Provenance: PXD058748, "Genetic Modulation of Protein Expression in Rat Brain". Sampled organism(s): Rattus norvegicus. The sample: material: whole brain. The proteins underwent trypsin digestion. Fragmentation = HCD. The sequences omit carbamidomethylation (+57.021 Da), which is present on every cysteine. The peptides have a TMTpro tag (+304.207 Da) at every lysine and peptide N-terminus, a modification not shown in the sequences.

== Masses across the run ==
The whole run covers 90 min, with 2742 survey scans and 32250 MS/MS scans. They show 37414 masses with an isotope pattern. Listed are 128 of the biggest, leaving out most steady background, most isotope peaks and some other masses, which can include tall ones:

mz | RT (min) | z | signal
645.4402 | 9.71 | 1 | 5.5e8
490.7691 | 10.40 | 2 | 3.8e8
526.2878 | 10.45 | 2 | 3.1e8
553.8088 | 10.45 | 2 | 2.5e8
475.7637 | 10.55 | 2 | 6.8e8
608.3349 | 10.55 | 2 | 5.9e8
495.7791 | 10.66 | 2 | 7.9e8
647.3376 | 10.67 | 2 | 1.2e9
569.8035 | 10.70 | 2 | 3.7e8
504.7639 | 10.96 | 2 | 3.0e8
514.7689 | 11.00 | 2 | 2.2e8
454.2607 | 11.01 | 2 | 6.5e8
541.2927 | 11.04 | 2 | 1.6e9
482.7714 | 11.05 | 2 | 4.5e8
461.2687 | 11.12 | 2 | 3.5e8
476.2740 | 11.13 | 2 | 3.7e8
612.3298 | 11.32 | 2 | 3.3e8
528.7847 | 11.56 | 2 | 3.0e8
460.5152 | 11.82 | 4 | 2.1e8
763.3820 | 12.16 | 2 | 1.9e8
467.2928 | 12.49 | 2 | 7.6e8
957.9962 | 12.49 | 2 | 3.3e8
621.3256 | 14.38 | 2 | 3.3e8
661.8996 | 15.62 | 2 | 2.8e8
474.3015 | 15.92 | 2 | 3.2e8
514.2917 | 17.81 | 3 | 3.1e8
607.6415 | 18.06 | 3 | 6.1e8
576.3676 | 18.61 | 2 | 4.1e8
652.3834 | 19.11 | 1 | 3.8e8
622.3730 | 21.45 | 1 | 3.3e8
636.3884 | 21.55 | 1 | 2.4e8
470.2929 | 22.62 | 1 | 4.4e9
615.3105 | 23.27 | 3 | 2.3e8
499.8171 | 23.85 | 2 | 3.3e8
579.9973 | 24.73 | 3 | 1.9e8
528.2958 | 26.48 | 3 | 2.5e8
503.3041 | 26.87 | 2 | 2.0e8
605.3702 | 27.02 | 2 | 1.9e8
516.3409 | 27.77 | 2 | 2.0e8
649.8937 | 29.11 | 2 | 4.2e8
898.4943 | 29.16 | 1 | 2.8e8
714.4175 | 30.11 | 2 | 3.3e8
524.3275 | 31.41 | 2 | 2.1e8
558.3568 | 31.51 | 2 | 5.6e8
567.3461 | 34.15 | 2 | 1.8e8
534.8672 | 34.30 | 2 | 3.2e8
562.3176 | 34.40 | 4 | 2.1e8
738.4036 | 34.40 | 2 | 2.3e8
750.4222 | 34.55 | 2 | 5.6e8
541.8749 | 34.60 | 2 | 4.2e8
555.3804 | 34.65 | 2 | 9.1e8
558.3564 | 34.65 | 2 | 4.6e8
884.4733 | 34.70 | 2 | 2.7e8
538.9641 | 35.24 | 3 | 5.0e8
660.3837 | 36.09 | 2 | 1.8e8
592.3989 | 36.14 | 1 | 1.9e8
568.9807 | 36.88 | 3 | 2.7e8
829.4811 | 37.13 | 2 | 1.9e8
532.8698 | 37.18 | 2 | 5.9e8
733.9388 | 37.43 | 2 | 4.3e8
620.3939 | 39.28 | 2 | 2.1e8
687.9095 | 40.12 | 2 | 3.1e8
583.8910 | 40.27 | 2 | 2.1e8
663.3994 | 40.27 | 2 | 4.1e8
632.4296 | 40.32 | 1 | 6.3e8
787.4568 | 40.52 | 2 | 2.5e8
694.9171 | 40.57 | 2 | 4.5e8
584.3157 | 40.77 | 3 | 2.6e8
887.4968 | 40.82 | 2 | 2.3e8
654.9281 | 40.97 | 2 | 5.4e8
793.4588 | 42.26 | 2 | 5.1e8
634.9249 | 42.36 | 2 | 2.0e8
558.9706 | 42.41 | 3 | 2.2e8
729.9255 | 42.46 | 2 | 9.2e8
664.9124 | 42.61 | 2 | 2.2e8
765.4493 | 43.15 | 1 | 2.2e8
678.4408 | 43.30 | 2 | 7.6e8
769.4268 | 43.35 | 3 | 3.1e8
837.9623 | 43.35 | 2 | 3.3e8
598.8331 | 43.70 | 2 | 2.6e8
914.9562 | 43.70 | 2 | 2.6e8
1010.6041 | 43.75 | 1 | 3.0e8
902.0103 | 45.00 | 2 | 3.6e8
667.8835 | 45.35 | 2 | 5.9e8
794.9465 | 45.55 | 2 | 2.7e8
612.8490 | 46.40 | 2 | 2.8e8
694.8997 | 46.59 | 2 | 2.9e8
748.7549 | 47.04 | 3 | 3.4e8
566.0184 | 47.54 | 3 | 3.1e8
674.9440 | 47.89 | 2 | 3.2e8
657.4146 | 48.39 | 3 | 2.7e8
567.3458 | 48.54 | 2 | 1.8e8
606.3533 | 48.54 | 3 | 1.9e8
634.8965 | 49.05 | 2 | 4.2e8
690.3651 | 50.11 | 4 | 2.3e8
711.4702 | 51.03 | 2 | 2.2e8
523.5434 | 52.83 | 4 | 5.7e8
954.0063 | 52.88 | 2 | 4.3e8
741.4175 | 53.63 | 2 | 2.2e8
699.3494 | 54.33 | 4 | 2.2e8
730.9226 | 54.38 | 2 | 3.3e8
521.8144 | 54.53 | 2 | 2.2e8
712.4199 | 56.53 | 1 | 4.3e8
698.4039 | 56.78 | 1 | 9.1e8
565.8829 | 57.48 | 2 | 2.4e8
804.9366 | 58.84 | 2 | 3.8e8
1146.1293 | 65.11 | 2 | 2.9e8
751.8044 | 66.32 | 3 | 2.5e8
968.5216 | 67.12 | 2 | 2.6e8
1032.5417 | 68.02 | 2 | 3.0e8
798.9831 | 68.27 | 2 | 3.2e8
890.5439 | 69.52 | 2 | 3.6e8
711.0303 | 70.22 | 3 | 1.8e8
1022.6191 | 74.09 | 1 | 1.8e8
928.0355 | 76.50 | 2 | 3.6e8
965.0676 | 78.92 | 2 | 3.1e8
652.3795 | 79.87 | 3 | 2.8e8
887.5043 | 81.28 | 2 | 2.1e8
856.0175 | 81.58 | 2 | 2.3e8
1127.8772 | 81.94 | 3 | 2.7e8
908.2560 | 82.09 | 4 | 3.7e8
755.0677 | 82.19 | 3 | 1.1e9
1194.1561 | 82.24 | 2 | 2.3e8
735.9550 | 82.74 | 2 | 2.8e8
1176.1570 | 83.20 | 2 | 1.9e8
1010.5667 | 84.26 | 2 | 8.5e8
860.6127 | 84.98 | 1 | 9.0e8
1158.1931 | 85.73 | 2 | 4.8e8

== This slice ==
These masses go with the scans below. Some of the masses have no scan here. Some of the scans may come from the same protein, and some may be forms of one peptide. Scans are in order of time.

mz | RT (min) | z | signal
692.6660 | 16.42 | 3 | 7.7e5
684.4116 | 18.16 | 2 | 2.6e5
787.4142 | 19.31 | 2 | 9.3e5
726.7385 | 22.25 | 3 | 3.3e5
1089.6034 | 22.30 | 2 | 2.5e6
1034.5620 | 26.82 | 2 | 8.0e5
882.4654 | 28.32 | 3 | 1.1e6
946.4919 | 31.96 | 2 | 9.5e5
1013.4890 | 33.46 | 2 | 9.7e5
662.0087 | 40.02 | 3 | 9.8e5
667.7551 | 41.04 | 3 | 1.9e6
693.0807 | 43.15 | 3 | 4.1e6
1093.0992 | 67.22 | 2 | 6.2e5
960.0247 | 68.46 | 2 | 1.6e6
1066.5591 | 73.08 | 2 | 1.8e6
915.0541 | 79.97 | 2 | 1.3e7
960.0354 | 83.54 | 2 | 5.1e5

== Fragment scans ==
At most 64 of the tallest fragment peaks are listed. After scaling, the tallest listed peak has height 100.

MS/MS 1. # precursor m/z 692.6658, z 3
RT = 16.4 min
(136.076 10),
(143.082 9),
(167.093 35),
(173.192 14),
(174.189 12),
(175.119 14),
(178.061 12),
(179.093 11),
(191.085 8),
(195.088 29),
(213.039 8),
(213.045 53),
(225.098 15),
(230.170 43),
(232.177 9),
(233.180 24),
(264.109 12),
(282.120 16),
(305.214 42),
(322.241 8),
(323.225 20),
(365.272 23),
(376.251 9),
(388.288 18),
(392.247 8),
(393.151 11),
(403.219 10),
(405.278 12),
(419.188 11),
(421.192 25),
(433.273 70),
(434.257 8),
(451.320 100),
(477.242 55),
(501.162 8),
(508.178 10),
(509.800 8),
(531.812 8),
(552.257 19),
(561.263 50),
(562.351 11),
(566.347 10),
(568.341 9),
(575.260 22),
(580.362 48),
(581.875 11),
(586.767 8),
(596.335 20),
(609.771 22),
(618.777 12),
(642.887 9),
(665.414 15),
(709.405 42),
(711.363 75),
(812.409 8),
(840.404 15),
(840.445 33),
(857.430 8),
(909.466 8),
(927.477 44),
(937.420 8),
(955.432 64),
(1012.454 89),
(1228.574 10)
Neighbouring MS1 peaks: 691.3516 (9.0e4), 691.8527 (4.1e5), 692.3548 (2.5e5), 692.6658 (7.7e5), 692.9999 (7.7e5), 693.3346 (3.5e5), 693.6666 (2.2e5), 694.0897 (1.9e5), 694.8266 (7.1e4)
Likeliest peptide: QYDEDGHSMEEK
Conf.: confident, 99%
Ions assigned: [(451.320, "y1"), (1012.454, "b6"), (711.363, "b3"), (433.273, "b1"), (955.432, "b5"), (580.362, "y2"), (927.477, "y5"), (305.214, "cleaved tag"), (709.405, "y3"), (167.093, "int GH-28"), (840.445, "y4"), (195.088, "int GH"), (575.260, "b7^2"), (609.771, "b8-18^2"), (596.335, "b2"), (282.120, "int GHS"), (840.404, "b4"), (225.098, "int HS"), (405.278, "a1"), (264.109, "int GHS-18"), (618.777, "b8^2"), (562.351, "y2-18"), (136.076, "immonium Y"), (568.341, "a2"), (909.466, "y5-18"), (937.420, "b5-18"), (812.409, "a4")]

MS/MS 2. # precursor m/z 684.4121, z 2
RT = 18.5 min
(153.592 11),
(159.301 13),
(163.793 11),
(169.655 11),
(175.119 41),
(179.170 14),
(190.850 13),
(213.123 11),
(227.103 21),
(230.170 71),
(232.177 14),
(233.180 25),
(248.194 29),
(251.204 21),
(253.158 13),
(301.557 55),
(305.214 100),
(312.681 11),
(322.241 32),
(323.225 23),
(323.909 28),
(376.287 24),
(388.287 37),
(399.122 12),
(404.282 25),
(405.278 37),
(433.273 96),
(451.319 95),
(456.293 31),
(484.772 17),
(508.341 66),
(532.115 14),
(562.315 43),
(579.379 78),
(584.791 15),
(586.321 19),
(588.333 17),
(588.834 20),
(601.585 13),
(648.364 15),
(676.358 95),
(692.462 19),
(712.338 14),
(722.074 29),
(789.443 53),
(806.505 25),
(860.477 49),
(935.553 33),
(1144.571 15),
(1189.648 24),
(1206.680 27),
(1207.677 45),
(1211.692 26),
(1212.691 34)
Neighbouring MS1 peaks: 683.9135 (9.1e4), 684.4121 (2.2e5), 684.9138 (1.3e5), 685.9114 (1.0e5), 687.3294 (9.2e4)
Likeliest peptide: QENIAGK
Conf.: confident, 99%
Ions assigned: [(305.214, "cleaved tag"), (433.273, "b1"), (451.319, "y1"), (676.358, "b3"), (579.379, "y3"), (508.341, "y2"), (789.443, "b4"), (860.477, "b5"), (562.315, "b2"), (405.278, "a1"), (935.553, "y6"), (806.505, "y5"), (692.462, "y4"), (648.364, "a3")]

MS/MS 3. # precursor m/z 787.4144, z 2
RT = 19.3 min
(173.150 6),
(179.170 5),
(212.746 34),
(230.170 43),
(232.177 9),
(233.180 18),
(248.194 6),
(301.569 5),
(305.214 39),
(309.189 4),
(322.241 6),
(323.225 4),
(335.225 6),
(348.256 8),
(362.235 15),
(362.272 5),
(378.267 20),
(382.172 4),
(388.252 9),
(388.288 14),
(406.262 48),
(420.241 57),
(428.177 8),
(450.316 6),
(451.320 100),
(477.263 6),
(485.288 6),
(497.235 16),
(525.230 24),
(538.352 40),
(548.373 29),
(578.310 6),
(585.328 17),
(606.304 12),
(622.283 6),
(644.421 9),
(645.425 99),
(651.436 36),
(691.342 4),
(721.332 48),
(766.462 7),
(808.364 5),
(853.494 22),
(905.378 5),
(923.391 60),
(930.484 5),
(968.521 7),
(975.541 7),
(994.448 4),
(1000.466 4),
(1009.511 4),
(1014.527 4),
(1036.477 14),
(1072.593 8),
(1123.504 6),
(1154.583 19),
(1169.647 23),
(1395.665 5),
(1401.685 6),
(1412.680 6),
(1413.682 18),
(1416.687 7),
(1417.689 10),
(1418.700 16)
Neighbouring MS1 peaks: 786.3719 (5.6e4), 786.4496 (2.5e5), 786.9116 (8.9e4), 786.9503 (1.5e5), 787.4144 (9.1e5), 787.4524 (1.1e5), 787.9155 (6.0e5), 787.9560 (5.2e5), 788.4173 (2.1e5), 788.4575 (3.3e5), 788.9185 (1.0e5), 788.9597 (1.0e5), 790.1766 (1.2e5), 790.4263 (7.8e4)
Likeliest peptide: DGEDSDLSK
Conf.: confident, 99%
Ions assigned: [(451.320, "y1"), (923.391, "b6"), (420.241, "b1"), (721.332, "b4"), (538.352, "y2"), (305.214, "cleaved tag"), (651.436, "y3"), (853.494, "y5"), (1154.583, "y8"), (1036.477, "b7"), (606.304, "b3"), (766.462, "y4"), (968.521, "y6"), (578.310, "a3"), (477.263, "b2"), (1123.504, "b8"), (808.364, "b5"), (905.378, "b6-18")]

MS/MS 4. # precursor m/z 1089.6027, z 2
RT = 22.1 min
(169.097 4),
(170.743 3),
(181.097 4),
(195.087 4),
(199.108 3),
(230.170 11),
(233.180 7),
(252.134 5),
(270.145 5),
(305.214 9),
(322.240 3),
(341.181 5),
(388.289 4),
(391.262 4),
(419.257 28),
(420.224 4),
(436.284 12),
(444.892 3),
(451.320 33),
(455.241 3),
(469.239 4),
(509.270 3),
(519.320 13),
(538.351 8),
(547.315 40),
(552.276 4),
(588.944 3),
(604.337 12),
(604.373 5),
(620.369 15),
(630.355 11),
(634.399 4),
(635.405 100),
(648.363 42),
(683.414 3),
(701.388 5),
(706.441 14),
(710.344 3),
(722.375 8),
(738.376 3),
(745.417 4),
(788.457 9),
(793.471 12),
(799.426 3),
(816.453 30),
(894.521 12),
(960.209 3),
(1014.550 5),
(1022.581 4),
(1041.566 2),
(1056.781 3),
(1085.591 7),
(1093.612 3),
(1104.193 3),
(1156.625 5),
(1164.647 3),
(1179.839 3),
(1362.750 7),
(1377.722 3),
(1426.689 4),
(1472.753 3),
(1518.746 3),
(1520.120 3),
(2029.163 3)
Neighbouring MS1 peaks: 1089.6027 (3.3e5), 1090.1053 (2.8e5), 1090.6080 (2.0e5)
Likeliest peptide: NQTPAPTAAQTSAPSK
Conf.: confident, 99%
Ions assigned: [(635.405, "y3"), (648.363, "b3"), (547.315, "b2"), (451.320, "y1"), (816.453, "b5"), (419.257, "b1"), (620.369, "a3"), (706.441, "y4"), (519.320, "a2"), (793.471, "y5"), (894.521, "y6"), (630.355, "b3-18"), (305.214, "cleaved tag"), (788.457, "a5"), (538.351, "y2"), (1362.750, "y11"), (1085.591, "b8"), (1156.625, "b9"), (252.134, "int TPA-18"), (270.145, "int TPA"), (1014.550, "b7"), (341.181, "int APTA"), (469.239, "int PTAAQ"), (745.417, "b4"), (1022.581, "y7"), (391.262, "a1"), (169.097, "int PA"), (181.097, "int TP-18"), (1472.753, "b12"), (199.108, "int TP"), (799.426, "b5-17"), (1164.647, "y9"), (1093.612, "y8"), (509.270, "int PAPTAA")]

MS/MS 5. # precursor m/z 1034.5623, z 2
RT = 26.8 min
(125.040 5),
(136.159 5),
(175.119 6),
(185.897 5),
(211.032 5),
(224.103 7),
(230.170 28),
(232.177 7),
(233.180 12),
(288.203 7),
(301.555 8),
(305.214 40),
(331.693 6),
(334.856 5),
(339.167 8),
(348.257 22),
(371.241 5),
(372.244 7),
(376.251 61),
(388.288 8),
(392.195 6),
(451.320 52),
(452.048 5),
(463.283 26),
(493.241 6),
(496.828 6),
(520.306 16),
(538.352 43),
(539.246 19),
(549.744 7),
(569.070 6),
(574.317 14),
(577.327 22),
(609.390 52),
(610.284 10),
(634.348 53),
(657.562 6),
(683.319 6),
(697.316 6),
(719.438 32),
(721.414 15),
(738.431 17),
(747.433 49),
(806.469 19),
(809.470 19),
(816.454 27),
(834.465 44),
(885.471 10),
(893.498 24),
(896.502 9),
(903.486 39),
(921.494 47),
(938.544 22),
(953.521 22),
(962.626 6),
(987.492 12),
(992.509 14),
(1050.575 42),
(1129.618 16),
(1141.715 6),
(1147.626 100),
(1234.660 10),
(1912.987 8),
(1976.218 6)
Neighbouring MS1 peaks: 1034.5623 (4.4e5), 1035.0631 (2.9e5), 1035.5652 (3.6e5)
Likeliest peptide: ASGGGLSSPPGSAEASK
Conf.: confident, 99%
Ions assigned: [(1147.626, "y9"), (376.251, "b1"), (634.348, "b5"), (609.390, "y3"), (451.320, "y1"), (747.433, "b6"), (921.494, "b8"), (834.465, "b7"), (538.352, "y2"), (1050.575, "y8"), (305.214, "cleaved tag"), (903.486, "b8-18"), (719.438, "a6"), (816.454, "b7-18"), (463.283, "b2"), (893.498, "a8"), (577.327, "b4"), (348.257, "a1"), (953.521, "y7"), (806.469, "a7"), (539.246, "int PPGSAE"), (809.470, "y5"), (738.431, "y4"), (1129.618, "y9-18"), (520.306, "b3"), (574.317, "y9^2"), (1234.660, "y10"), (896.502, "y6"), (339.167, "int SPPG")]

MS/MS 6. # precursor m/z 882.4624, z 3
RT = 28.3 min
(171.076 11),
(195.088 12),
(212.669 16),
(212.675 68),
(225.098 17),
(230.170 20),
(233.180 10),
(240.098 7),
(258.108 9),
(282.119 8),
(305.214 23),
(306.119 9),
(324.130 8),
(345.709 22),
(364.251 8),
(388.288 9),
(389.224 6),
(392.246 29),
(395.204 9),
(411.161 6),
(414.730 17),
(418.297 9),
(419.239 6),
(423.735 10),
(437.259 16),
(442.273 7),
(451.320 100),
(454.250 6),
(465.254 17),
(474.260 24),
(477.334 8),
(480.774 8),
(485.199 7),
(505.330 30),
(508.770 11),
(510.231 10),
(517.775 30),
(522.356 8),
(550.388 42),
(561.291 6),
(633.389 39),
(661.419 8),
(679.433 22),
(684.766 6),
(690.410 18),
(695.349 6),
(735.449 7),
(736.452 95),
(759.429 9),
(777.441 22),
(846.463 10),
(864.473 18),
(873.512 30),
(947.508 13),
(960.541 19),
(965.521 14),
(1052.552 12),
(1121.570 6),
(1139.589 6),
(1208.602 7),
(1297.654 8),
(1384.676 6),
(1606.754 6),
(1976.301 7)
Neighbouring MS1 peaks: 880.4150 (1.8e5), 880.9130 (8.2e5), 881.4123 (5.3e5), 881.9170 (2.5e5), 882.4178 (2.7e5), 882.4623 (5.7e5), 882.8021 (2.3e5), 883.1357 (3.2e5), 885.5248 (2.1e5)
Likeliest peptide: SIQGSSTSSSASSTLSHGEVK
Conf.: fairly confident, 90%
Ions assigned: [(451.320, "y1"), (736.452, "y4"), (550.388, "y2"), (633.389, "b3"), (873.512, "y5"), (505.330, "b2"), (392.246, "b1"), (305.214, "cleaved tag"), (777.441, "b5"), (679.433, "y3"), (960.541, "y6"), (690.410, "b4"), (864.473, "b6"), (225.098, "int SH"), (437.259, "y5^2"), (965.521, "b7"), (947.508, "b7-18"), (1052.552, "b8"), (195.088, "int HG"), (846.463, "b6-18"), (395.204, "int LSHG"), (306.119, "int HGE-18"), (759.429, "b5-18"), (364.251, "a1"), (1297.654, "b11"), (477.334, "a2"), (480.774, "y6^2"), (324.130, "int HGE"), (282.119, "int SHG"), (661.419, "y3-18"), (1208.602, "b10-18"), (1139.589, "b9"), (1384.676, "b12"), (411.161, "int SHGE"), (1121.570, "b9-18")]

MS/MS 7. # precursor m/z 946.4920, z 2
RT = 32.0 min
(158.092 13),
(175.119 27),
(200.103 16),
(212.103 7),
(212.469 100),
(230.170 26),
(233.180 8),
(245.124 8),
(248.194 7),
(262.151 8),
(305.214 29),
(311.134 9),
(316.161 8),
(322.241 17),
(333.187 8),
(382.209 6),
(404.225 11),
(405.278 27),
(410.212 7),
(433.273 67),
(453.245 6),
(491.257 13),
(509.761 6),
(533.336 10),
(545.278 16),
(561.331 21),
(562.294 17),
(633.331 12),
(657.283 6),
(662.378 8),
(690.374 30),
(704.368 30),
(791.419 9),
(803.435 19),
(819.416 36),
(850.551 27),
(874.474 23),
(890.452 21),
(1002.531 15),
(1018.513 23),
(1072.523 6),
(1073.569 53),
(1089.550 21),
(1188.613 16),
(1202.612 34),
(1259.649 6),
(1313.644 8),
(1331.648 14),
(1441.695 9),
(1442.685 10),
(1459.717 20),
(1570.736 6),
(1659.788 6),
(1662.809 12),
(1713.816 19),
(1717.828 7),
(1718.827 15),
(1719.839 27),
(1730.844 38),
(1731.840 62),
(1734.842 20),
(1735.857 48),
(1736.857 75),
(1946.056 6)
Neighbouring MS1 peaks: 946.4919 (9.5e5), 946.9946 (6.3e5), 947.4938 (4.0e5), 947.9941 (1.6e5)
Likeliest peptide: QQEEAQAVAAASAASR
Conf.: confident, 99%
Ions assigned: [(433.273, "b1"), (1073.569, "y12"), (819.416, "b4"), (1202.612, "y13"), (704.368, "y8"), (690.374, "b3"), (305.214, "cleaved tag"), (405.278, "a1"), (175.119, "y1"), (1018.513, "b6"), (874.474, "y10"), (890.452, "b5"), (561.331, "b2"), (1089.550, "b7"), (1459.717, "y15"), (803.435, "y9"), (562.294, "y6"), (1188.613, "b8"), (200.103, "int AQ"), (1002.531, "y11"), (1331.648, "y14"), (158.092, "y1-17"), (491.257, "y5"), (633.331, "y7"), (404.225, "y4"), (533.336, "a2"), (1442.685, "y15-17"), (791.419, "a4"), (1441.695, "y15-18"), (262.151, "y2"), (245.124, "y2-17"), (662.378, "a3"), (333.187, "y3"), (316.161, "y3-17"), (1072.523, "b7-17"), (1259.649, "b9")]

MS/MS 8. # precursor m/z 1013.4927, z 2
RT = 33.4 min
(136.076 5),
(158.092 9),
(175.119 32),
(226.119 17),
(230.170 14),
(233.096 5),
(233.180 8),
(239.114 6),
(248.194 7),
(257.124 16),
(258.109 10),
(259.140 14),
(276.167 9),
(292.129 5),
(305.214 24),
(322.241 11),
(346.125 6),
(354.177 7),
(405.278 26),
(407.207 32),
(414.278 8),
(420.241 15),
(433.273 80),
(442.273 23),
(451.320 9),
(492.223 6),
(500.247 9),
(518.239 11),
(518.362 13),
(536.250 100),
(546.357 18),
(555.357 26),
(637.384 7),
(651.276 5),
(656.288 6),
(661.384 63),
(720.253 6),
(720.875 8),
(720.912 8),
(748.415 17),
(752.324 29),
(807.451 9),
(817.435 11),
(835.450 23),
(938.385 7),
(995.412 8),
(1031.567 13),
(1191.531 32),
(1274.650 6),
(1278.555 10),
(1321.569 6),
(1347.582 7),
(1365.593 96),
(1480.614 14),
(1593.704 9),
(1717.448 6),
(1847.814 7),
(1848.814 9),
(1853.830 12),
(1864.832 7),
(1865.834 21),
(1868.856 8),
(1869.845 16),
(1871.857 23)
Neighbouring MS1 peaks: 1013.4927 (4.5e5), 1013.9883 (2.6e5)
Likeliest peptide: QIDSSPVGGETDEMTR
Conf.: confident, 99%
Ions assigned: [(536.250, "y4"), (1365.593, "y13"), (433.273, "b1"), (661.384, "b3"), (407.207, "y3"), (1191.531, "y11"), (175.119, "y1"), (752.324, "y6"), (405.278, "a1"), (305.214, "cleaved tag"), (835.450, "b5"), (546.357, "b2"), (748.415, "b4"), (1480.614, "y14"), (259.140, "y2-17"), (1031.567, "b7"), (518.362, "a2"), (518.239, "y4-18"), (817.435, "b5-18"), (1278.555, "y12"), (158.092, "y1-17"), (1593.704, "y15"), (807.451, "a5"), (276.167, "y2"), (995.412, "y9"), (1347.582, "y13-18"), (938.385, "y8"), (346.125, "int ETD"), (1274.650, "b10"), (651.276, "y5"), (233.096, "int MT")]

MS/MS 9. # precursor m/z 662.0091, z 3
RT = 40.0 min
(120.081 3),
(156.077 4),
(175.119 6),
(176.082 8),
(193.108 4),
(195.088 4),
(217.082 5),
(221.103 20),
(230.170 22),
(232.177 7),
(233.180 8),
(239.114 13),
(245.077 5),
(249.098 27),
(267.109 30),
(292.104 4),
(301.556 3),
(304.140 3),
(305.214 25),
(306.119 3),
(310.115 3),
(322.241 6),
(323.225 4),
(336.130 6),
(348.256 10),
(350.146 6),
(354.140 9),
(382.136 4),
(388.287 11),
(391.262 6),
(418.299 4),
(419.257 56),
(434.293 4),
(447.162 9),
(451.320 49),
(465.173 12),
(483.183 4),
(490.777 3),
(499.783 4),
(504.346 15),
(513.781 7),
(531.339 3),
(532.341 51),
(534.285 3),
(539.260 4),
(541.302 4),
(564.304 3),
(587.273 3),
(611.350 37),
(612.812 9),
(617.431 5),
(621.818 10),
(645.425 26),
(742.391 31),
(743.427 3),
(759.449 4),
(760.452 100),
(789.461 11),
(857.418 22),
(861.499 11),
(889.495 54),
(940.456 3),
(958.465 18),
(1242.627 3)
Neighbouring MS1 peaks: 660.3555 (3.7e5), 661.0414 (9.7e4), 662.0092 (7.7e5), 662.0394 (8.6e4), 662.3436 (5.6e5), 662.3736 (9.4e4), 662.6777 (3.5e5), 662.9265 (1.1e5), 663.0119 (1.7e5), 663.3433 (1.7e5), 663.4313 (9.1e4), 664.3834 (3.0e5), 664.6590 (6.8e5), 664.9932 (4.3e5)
Likeliest peptide: NLLDEHTDMCK
Conf.: confident, 99%
Ions assigned: [(760.452, "b4"), (419.257, "b1"), (889.495, "b5"), (532.341, "b2"), (451.320, "y1"), (611.350, "y2"), (742.391, "y3"), (267.109, "int EH"), (249.098, "int EH-18"), (645.425, "b3"), (305.214, "cleaved tag"), (857.418, "y4"), (221.103, "int HT-18"), (958.465, "y5"), (504.346, "a2"), (239.114, "int HT"), (861.499, "a5"), (621.818, "b8^2"), (612.812, "b8-18^2"), (354.140, "int HTD"), (513.781, "b6^2"), (336.130, "int HTD-18"), (391.262, "a1"), (617.431, "a3"), (217.082, "int TD"), (245.077, "int DE"), (382.136, "int DEH"), (483.183, "int DEHT"), (539.260, "y6-18^2"), (434.293, "y1-17"), (1242.627, "b8"), (940.456, "y5-18"), (743.427, "b4-17"), (564.304, "b7^2")]

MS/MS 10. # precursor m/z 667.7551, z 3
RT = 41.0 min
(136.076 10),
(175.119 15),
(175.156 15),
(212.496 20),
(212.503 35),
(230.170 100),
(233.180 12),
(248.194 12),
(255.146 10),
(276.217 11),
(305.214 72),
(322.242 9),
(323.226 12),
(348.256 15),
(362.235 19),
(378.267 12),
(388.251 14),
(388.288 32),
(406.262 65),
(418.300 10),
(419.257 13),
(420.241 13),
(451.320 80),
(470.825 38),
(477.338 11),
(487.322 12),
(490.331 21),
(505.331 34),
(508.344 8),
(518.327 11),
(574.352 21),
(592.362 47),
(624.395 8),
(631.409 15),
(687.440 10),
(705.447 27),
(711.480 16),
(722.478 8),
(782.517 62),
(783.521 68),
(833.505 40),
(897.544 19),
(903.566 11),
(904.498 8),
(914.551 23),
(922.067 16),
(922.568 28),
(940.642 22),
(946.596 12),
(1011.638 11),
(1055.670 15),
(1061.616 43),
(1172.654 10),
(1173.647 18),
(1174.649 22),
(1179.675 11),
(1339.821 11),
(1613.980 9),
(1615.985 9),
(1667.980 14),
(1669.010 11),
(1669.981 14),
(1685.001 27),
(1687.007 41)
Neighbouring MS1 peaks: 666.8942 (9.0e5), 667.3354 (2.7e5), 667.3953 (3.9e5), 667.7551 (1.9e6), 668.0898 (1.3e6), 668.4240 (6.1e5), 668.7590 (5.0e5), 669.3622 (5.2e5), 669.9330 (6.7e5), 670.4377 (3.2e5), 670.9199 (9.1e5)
Likeliest peptide: TVSLQIDGKK
Conf.: confident, 99%
Ions assigned: [(451.320, "y1"), (305.214, "cleaved tag"), (406.262, "b1"), (592.362, "b3"), (1061.616, "b7"), (833.505, "b5"), (470.825, "y3^2"), (505.331, "b2"), (705.447, "b4"), (940.642, "y3"), (574.352, "b3-18"), (1055.670, "y4"), (378.267, "a1"), (487.322, "b2-18"), (946.596, "b6"), (477.338, "a2"), (687.440, "b4-18")]

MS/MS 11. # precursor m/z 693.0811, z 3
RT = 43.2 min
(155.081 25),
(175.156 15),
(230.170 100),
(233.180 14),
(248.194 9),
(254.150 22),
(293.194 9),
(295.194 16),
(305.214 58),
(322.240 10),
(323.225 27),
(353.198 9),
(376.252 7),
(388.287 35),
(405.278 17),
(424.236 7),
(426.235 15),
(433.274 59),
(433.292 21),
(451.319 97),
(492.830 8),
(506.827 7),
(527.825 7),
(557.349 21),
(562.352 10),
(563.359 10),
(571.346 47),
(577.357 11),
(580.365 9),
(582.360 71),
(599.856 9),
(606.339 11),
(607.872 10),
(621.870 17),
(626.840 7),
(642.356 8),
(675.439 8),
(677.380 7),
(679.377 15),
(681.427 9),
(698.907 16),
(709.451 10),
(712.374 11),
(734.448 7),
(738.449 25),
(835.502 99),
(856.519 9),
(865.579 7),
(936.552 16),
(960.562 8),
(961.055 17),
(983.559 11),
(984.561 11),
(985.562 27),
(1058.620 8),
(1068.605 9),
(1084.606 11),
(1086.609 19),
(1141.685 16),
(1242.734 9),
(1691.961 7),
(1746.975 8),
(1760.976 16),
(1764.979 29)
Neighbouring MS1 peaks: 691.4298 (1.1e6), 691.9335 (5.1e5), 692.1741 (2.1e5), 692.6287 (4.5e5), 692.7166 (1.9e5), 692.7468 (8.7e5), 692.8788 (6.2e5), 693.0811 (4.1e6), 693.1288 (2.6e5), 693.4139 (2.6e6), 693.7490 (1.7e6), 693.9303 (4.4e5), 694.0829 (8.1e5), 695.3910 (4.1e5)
Likeliest peptide: QKFETPGVMK
Conf.: confident, 99%
Ions assigned: [(835.502, "y5"), (451.319, "y1"), (582.360, "y2"), (433.274, "b1"), (305.214, "cleaved tag"), (571.346, "b4^2"), (738.449, "y4"), (155.081, "int PG"), (254.150, "int PGV"), (433.292, "b2^2"), (405.278, "a1"), (621.870, "b5^2"), (698.907, "b7^2"), (936.552, "y6"), (1141.685, "b4"), (681.427, "y3"), (1242.734, "b5"), (865.579, "b2"), (506.827, "b3^2")]

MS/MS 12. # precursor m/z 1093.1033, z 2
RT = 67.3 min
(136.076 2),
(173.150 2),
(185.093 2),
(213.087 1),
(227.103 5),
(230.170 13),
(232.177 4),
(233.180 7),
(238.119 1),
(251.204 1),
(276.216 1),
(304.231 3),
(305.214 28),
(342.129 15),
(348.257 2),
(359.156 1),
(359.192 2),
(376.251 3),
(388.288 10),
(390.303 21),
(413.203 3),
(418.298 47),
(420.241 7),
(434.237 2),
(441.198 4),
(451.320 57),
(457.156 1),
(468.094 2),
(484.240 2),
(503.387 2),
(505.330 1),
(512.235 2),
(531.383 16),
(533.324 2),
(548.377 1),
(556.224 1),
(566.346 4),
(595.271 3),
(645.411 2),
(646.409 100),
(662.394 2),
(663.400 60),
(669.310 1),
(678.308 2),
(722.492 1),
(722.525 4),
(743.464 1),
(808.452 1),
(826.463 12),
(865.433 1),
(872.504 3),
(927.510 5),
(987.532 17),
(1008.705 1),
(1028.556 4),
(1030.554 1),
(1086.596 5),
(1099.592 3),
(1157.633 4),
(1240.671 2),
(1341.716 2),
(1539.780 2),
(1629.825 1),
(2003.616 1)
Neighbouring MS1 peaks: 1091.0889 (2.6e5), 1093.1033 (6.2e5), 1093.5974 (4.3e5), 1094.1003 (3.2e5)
Likeliest peptide: LLDPEDVATTYPDK
Conf.: fairly confident, 90%
Ions assigned: [(646.409, "b3"), (663.400, "y3"), (451.320, "y1"), (418.298, "b1"), (305.214, "cleaved tag"), (390.303, "a1"), (987.532, "b6"), (531.383, "b2"), (342.129, "int DPE"), (826.463, "y4"), (1086.596, "b7"), (927.510, "y5"), (227.103, "int PE"), (441.198, "int PEDV"), (566.346, "y2"), (1028.556, "y6"), (1157.633, "b8"), (872.504, "b5"), (1099.592, "y7"), (503.387, "a2"), (1539.780, "y11"), (512.235, "int PEDVA"), (1240.671, "b9-18"), (136.076, "immonium Y"), (1341.716, "b10-18"), (185.093, "int DP-28"), (457.156, "int DPED"), (743.464, "b4"), (808.452, "y4-18"), (213.087, "int DP")]

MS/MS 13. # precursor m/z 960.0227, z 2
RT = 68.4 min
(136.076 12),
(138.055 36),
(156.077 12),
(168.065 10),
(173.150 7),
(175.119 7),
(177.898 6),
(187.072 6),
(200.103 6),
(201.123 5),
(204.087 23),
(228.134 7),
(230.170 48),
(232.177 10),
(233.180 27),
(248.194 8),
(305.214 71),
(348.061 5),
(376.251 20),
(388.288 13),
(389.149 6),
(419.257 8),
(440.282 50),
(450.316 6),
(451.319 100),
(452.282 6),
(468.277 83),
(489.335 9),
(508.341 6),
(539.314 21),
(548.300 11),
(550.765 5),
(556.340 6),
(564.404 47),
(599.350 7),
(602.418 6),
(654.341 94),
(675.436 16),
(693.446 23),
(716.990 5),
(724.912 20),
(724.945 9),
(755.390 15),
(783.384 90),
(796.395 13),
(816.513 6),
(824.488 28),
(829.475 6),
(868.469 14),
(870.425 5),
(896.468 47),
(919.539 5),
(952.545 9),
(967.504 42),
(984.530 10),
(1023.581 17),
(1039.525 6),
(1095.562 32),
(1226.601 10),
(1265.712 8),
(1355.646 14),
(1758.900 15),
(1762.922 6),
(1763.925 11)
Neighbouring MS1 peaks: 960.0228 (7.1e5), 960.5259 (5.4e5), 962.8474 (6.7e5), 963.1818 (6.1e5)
Likeliest peptide: YADELAQMELK
Conf.: confident, 99%
Ions assigned: [(451.319, "y1"), (654.341, "b3"), (783.384, "b4"), (468.277, "b1"), (305.214, "cleaved tag"), (440.282, "a1"), (896.468, "b5"), (564.404, "y2"), (967.504, "b6"), (1095.562, "b7"), (824.488, "y4"), (693.446, "y3"), (539.314, "b2"), (1023.581, "y6"), (675.436, "y3-18"), (755.390, "a4"), (1355.646, "b9"), (868.469, "a5"), (136.076, "immonium Y"), (1226.601, "b8"), (952.545, "y5"), (1265.712, "y8"), (200.103, "int AQ"), (187.072, "int AD"), (389.149, "int QME")]

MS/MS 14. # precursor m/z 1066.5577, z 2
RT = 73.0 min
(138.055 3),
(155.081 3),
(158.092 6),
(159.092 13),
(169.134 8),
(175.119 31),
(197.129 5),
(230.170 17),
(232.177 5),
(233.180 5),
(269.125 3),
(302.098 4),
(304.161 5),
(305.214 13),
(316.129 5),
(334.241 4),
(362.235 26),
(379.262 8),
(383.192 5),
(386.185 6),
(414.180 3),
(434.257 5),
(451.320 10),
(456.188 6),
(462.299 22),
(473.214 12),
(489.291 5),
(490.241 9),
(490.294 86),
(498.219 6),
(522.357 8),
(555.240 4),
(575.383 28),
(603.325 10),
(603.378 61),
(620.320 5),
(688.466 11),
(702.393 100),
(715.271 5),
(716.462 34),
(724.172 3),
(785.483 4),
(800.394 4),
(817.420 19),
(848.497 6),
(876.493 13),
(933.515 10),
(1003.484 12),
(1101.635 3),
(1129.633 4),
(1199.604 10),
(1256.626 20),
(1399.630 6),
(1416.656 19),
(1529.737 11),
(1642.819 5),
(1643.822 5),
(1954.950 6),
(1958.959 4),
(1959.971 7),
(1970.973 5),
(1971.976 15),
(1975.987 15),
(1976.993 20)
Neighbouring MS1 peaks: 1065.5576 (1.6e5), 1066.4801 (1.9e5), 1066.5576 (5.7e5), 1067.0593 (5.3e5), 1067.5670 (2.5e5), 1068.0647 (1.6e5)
Likeliest peptide: GQLICGPVGEDVLWER
Conf.: confident, 99%
Ions assigned: [(702.393, "y5"), (490.294, "b2"), (603.378, "b3"), (716.462, "b4"), (175.119, "y1"), (575.383, "a3"), (362.235, "b1"), (462.299, "a2"), (1256.626, "y11"), (1416.656, "y12"), (817.420, "y6"), (159.092, "immonium W"), (305.214, "cleaved tag"), (876.493, "b5"), (473.214, "y3-17"), (1003.484, "y8"), (688.466, "a4"), (1529.737, "y13"), (1199.604, "y10"), (603.325, "y4"), (933.515, "b6"), (490.241, "y3"), (169.134, "int PV-28"), (1399.630, "y12-17"), (848.497, "a5"), (158.092, "y1-17"), (498.219, "int PVGED"), (316.129, "int WE"), (1643.822, "y14 iso1"), (383.192, "int PVGE"), (304.161, "y2"), (1642.819, "y14"), (197.129, "int PV"), (334.241, "a1"), (800.394, "y6-17"), (1129.633, "b8"), (302.098, "int GED"), (155.081, "int GP"), (414.180, "int CGPV"), (1101.635, "a8")]

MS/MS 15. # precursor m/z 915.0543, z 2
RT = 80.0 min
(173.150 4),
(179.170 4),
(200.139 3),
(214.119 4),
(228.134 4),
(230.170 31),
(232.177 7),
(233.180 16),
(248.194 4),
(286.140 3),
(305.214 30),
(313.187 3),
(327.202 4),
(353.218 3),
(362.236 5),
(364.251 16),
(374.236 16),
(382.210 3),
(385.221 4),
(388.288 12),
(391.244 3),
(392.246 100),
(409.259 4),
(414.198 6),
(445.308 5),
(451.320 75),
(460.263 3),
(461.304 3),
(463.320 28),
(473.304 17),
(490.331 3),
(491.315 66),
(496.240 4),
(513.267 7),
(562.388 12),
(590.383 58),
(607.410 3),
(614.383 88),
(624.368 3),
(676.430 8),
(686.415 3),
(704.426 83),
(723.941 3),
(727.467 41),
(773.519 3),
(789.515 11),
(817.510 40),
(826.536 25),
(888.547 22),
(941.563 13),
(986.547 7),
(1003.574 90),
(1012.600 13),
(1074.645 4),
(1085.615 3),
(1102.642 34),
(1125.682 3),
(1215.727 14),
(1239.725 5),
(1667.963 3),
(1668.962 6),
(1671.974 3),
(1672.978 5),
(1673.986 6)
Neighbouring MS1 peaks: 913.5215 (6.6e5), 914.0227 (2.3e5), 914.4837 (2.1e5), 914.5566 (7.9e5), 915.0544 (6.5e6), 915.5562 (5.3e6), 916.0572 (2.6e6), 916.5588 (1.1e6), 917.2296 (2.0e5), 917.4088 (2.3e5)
Likeliest peptide: SVVNLADVIYK
Conf.: confident, 99%
Ions assigned: [(392.246, "b1"), (1003.574, "b7"), (614.383, "y2"), (704.426, "b4"), (451.320, "y1"), (491.315, "b2"), (590.383, "b3"), (727.467, "y3"), (817.510, "b5"), (1102.642, "b8"), (305.214, "cleaved tag"), (463.320, "a2"), (826.536, "y4"), (888.547, "b6"), (473.304, "b2-18"), (364.251, "a1"), (1215.727, "b9"), (1012.600, "y6"), (941.563, "y5"), (562.388, "a3"), (789.515, "a5"), (676.430, "a4"), (986.547, "b7-17"), (414.198, "int NLAD"), (1239.725, "y8"), (327.202, "int VNL"), (1074.645, "a8"), (228.134, "int NL"), (214.119, "int VN"), (1125.682, "y7"), (1085.615, "b8-17"), (286.140, "int ADV"), (686.415, "b4-18"), (200.139, "int NL-28"), (313.187, "int VVN")]

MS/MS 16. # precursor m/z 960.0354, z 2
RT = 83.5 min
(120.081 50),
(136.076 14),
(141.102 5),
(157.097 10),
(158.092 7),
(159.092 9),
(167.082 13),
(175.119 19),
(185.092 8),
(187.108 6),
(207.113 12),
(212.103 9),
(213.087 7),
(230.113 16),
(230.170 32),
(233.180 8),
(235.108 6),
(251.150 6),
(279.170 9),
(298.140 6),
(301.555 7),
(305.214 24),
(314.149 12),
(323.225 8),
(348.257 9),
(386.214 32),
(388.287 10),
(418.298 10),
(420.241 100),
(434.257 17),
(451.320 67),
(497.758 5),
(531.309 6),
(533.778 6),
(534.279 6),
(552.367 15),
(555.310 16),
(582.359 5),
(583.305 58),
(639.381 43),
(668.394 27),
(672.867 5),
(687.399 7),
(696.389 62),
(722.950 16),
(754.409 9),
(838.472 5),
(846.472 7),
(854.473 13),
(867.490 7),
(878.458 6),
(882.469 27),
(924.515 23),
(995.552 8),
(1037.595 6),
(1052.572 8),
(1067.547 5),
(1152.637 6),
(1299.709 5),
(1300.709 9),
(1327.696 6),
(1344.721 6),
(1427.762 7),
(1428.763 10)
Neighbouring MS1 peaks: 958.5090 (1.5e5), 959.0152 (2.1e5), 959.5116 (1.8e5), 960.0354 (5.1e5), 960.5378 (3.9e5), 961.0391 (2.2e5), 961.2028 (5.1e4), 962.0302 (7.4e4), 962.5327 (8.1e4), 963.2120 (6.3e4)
Likeliest peptide: DYLWLGLDGMK
Conf.: confident, 99%
Ions assigned: [(420.241, "b1"), (451.320, "y1"), (696.389, "b3"), (583.305, "b2"), (639.381, "y3"), (882.469, "b4"), (668.394, "a3"), (305.214, "cleaved tag"), (924.515, "y6"), (555.310, "a2"), (136.076, "immonium Y"), (854.473, "a4"), (159.092, "immonium W"), (754.409, "y4"), (1052.572, "b6"), (995.552, "b5"), (867.490, "y5"), (1037.595, "y7"), (582.359, "y2")]

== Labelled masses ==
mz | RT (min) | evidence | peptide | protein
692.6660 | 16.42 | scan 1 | QYDEDGHSMEEK | Klc4
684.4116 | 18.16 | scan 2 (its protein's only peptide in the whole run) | QENIAGK | B-cell leukemia/lymphoma 11B (Predicted), isoform CRA_a (A6KBE9) (rests on one peptide)
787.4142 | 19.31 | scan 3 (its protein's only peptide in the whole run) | DGEDSDLSK | Micall1 (rests on one peptide)
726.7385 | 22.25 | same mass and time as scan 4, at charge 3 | NQTPAPTAAQTSAPSK | Dip2b
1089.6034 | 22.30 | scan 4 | NQTPAPTAAQTSAPSK | Dip2b
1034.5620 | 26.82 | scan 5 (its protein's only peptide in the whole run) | ASGGGLSSPPGSAEASK | Bin2 (rests on one peptide)
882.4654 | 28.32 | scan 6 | SIQGSSTSSSASSTLSHGEVK | Dip2b
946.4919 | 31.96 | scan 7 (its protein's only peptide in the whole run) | QQEEAQAVAAASAASR | Scn3a (rests on one peptide)
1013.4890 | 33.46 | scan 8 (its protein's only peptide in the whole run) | QIDSSPVGGETDEMTR | Sec16a (rests on one peptide)
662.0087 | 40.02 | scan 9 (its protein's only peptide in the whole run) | NLLDEHTDMCK | Ralgapa1 (rests on one peptide)
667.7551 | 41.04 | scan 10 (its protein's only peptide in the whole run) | TVSLQIDGKK | Diras2 (rests on one peptide)
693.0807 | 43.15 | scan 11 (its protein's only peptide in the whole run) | QKFETPGVMK | Ogdhl (rests on one peptide)
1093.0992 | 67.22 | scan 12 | LLDPEDVATTYPDK | Dmd
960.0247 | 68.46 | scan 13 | YADELAQMELK | Tax1bp1
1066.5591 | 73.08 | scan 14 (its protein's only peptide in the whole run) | GQLICGPVGEDVLWER | Cars2 (rests on one peptide)
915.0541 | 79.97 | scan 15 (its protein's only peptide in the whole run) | SVVNLADVIYK | Adam11 (rests on one peptide)
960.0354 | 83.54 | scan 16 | DYLWLGLDGMK | Lss

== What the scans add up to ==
- Scans 4 and 6: 2 peptides of Disco-interacting protein 2 homolog B (Dip2b, A0ABK0M0J6). These scans cover residues 68-83 and 177-197 of its 1618 residues.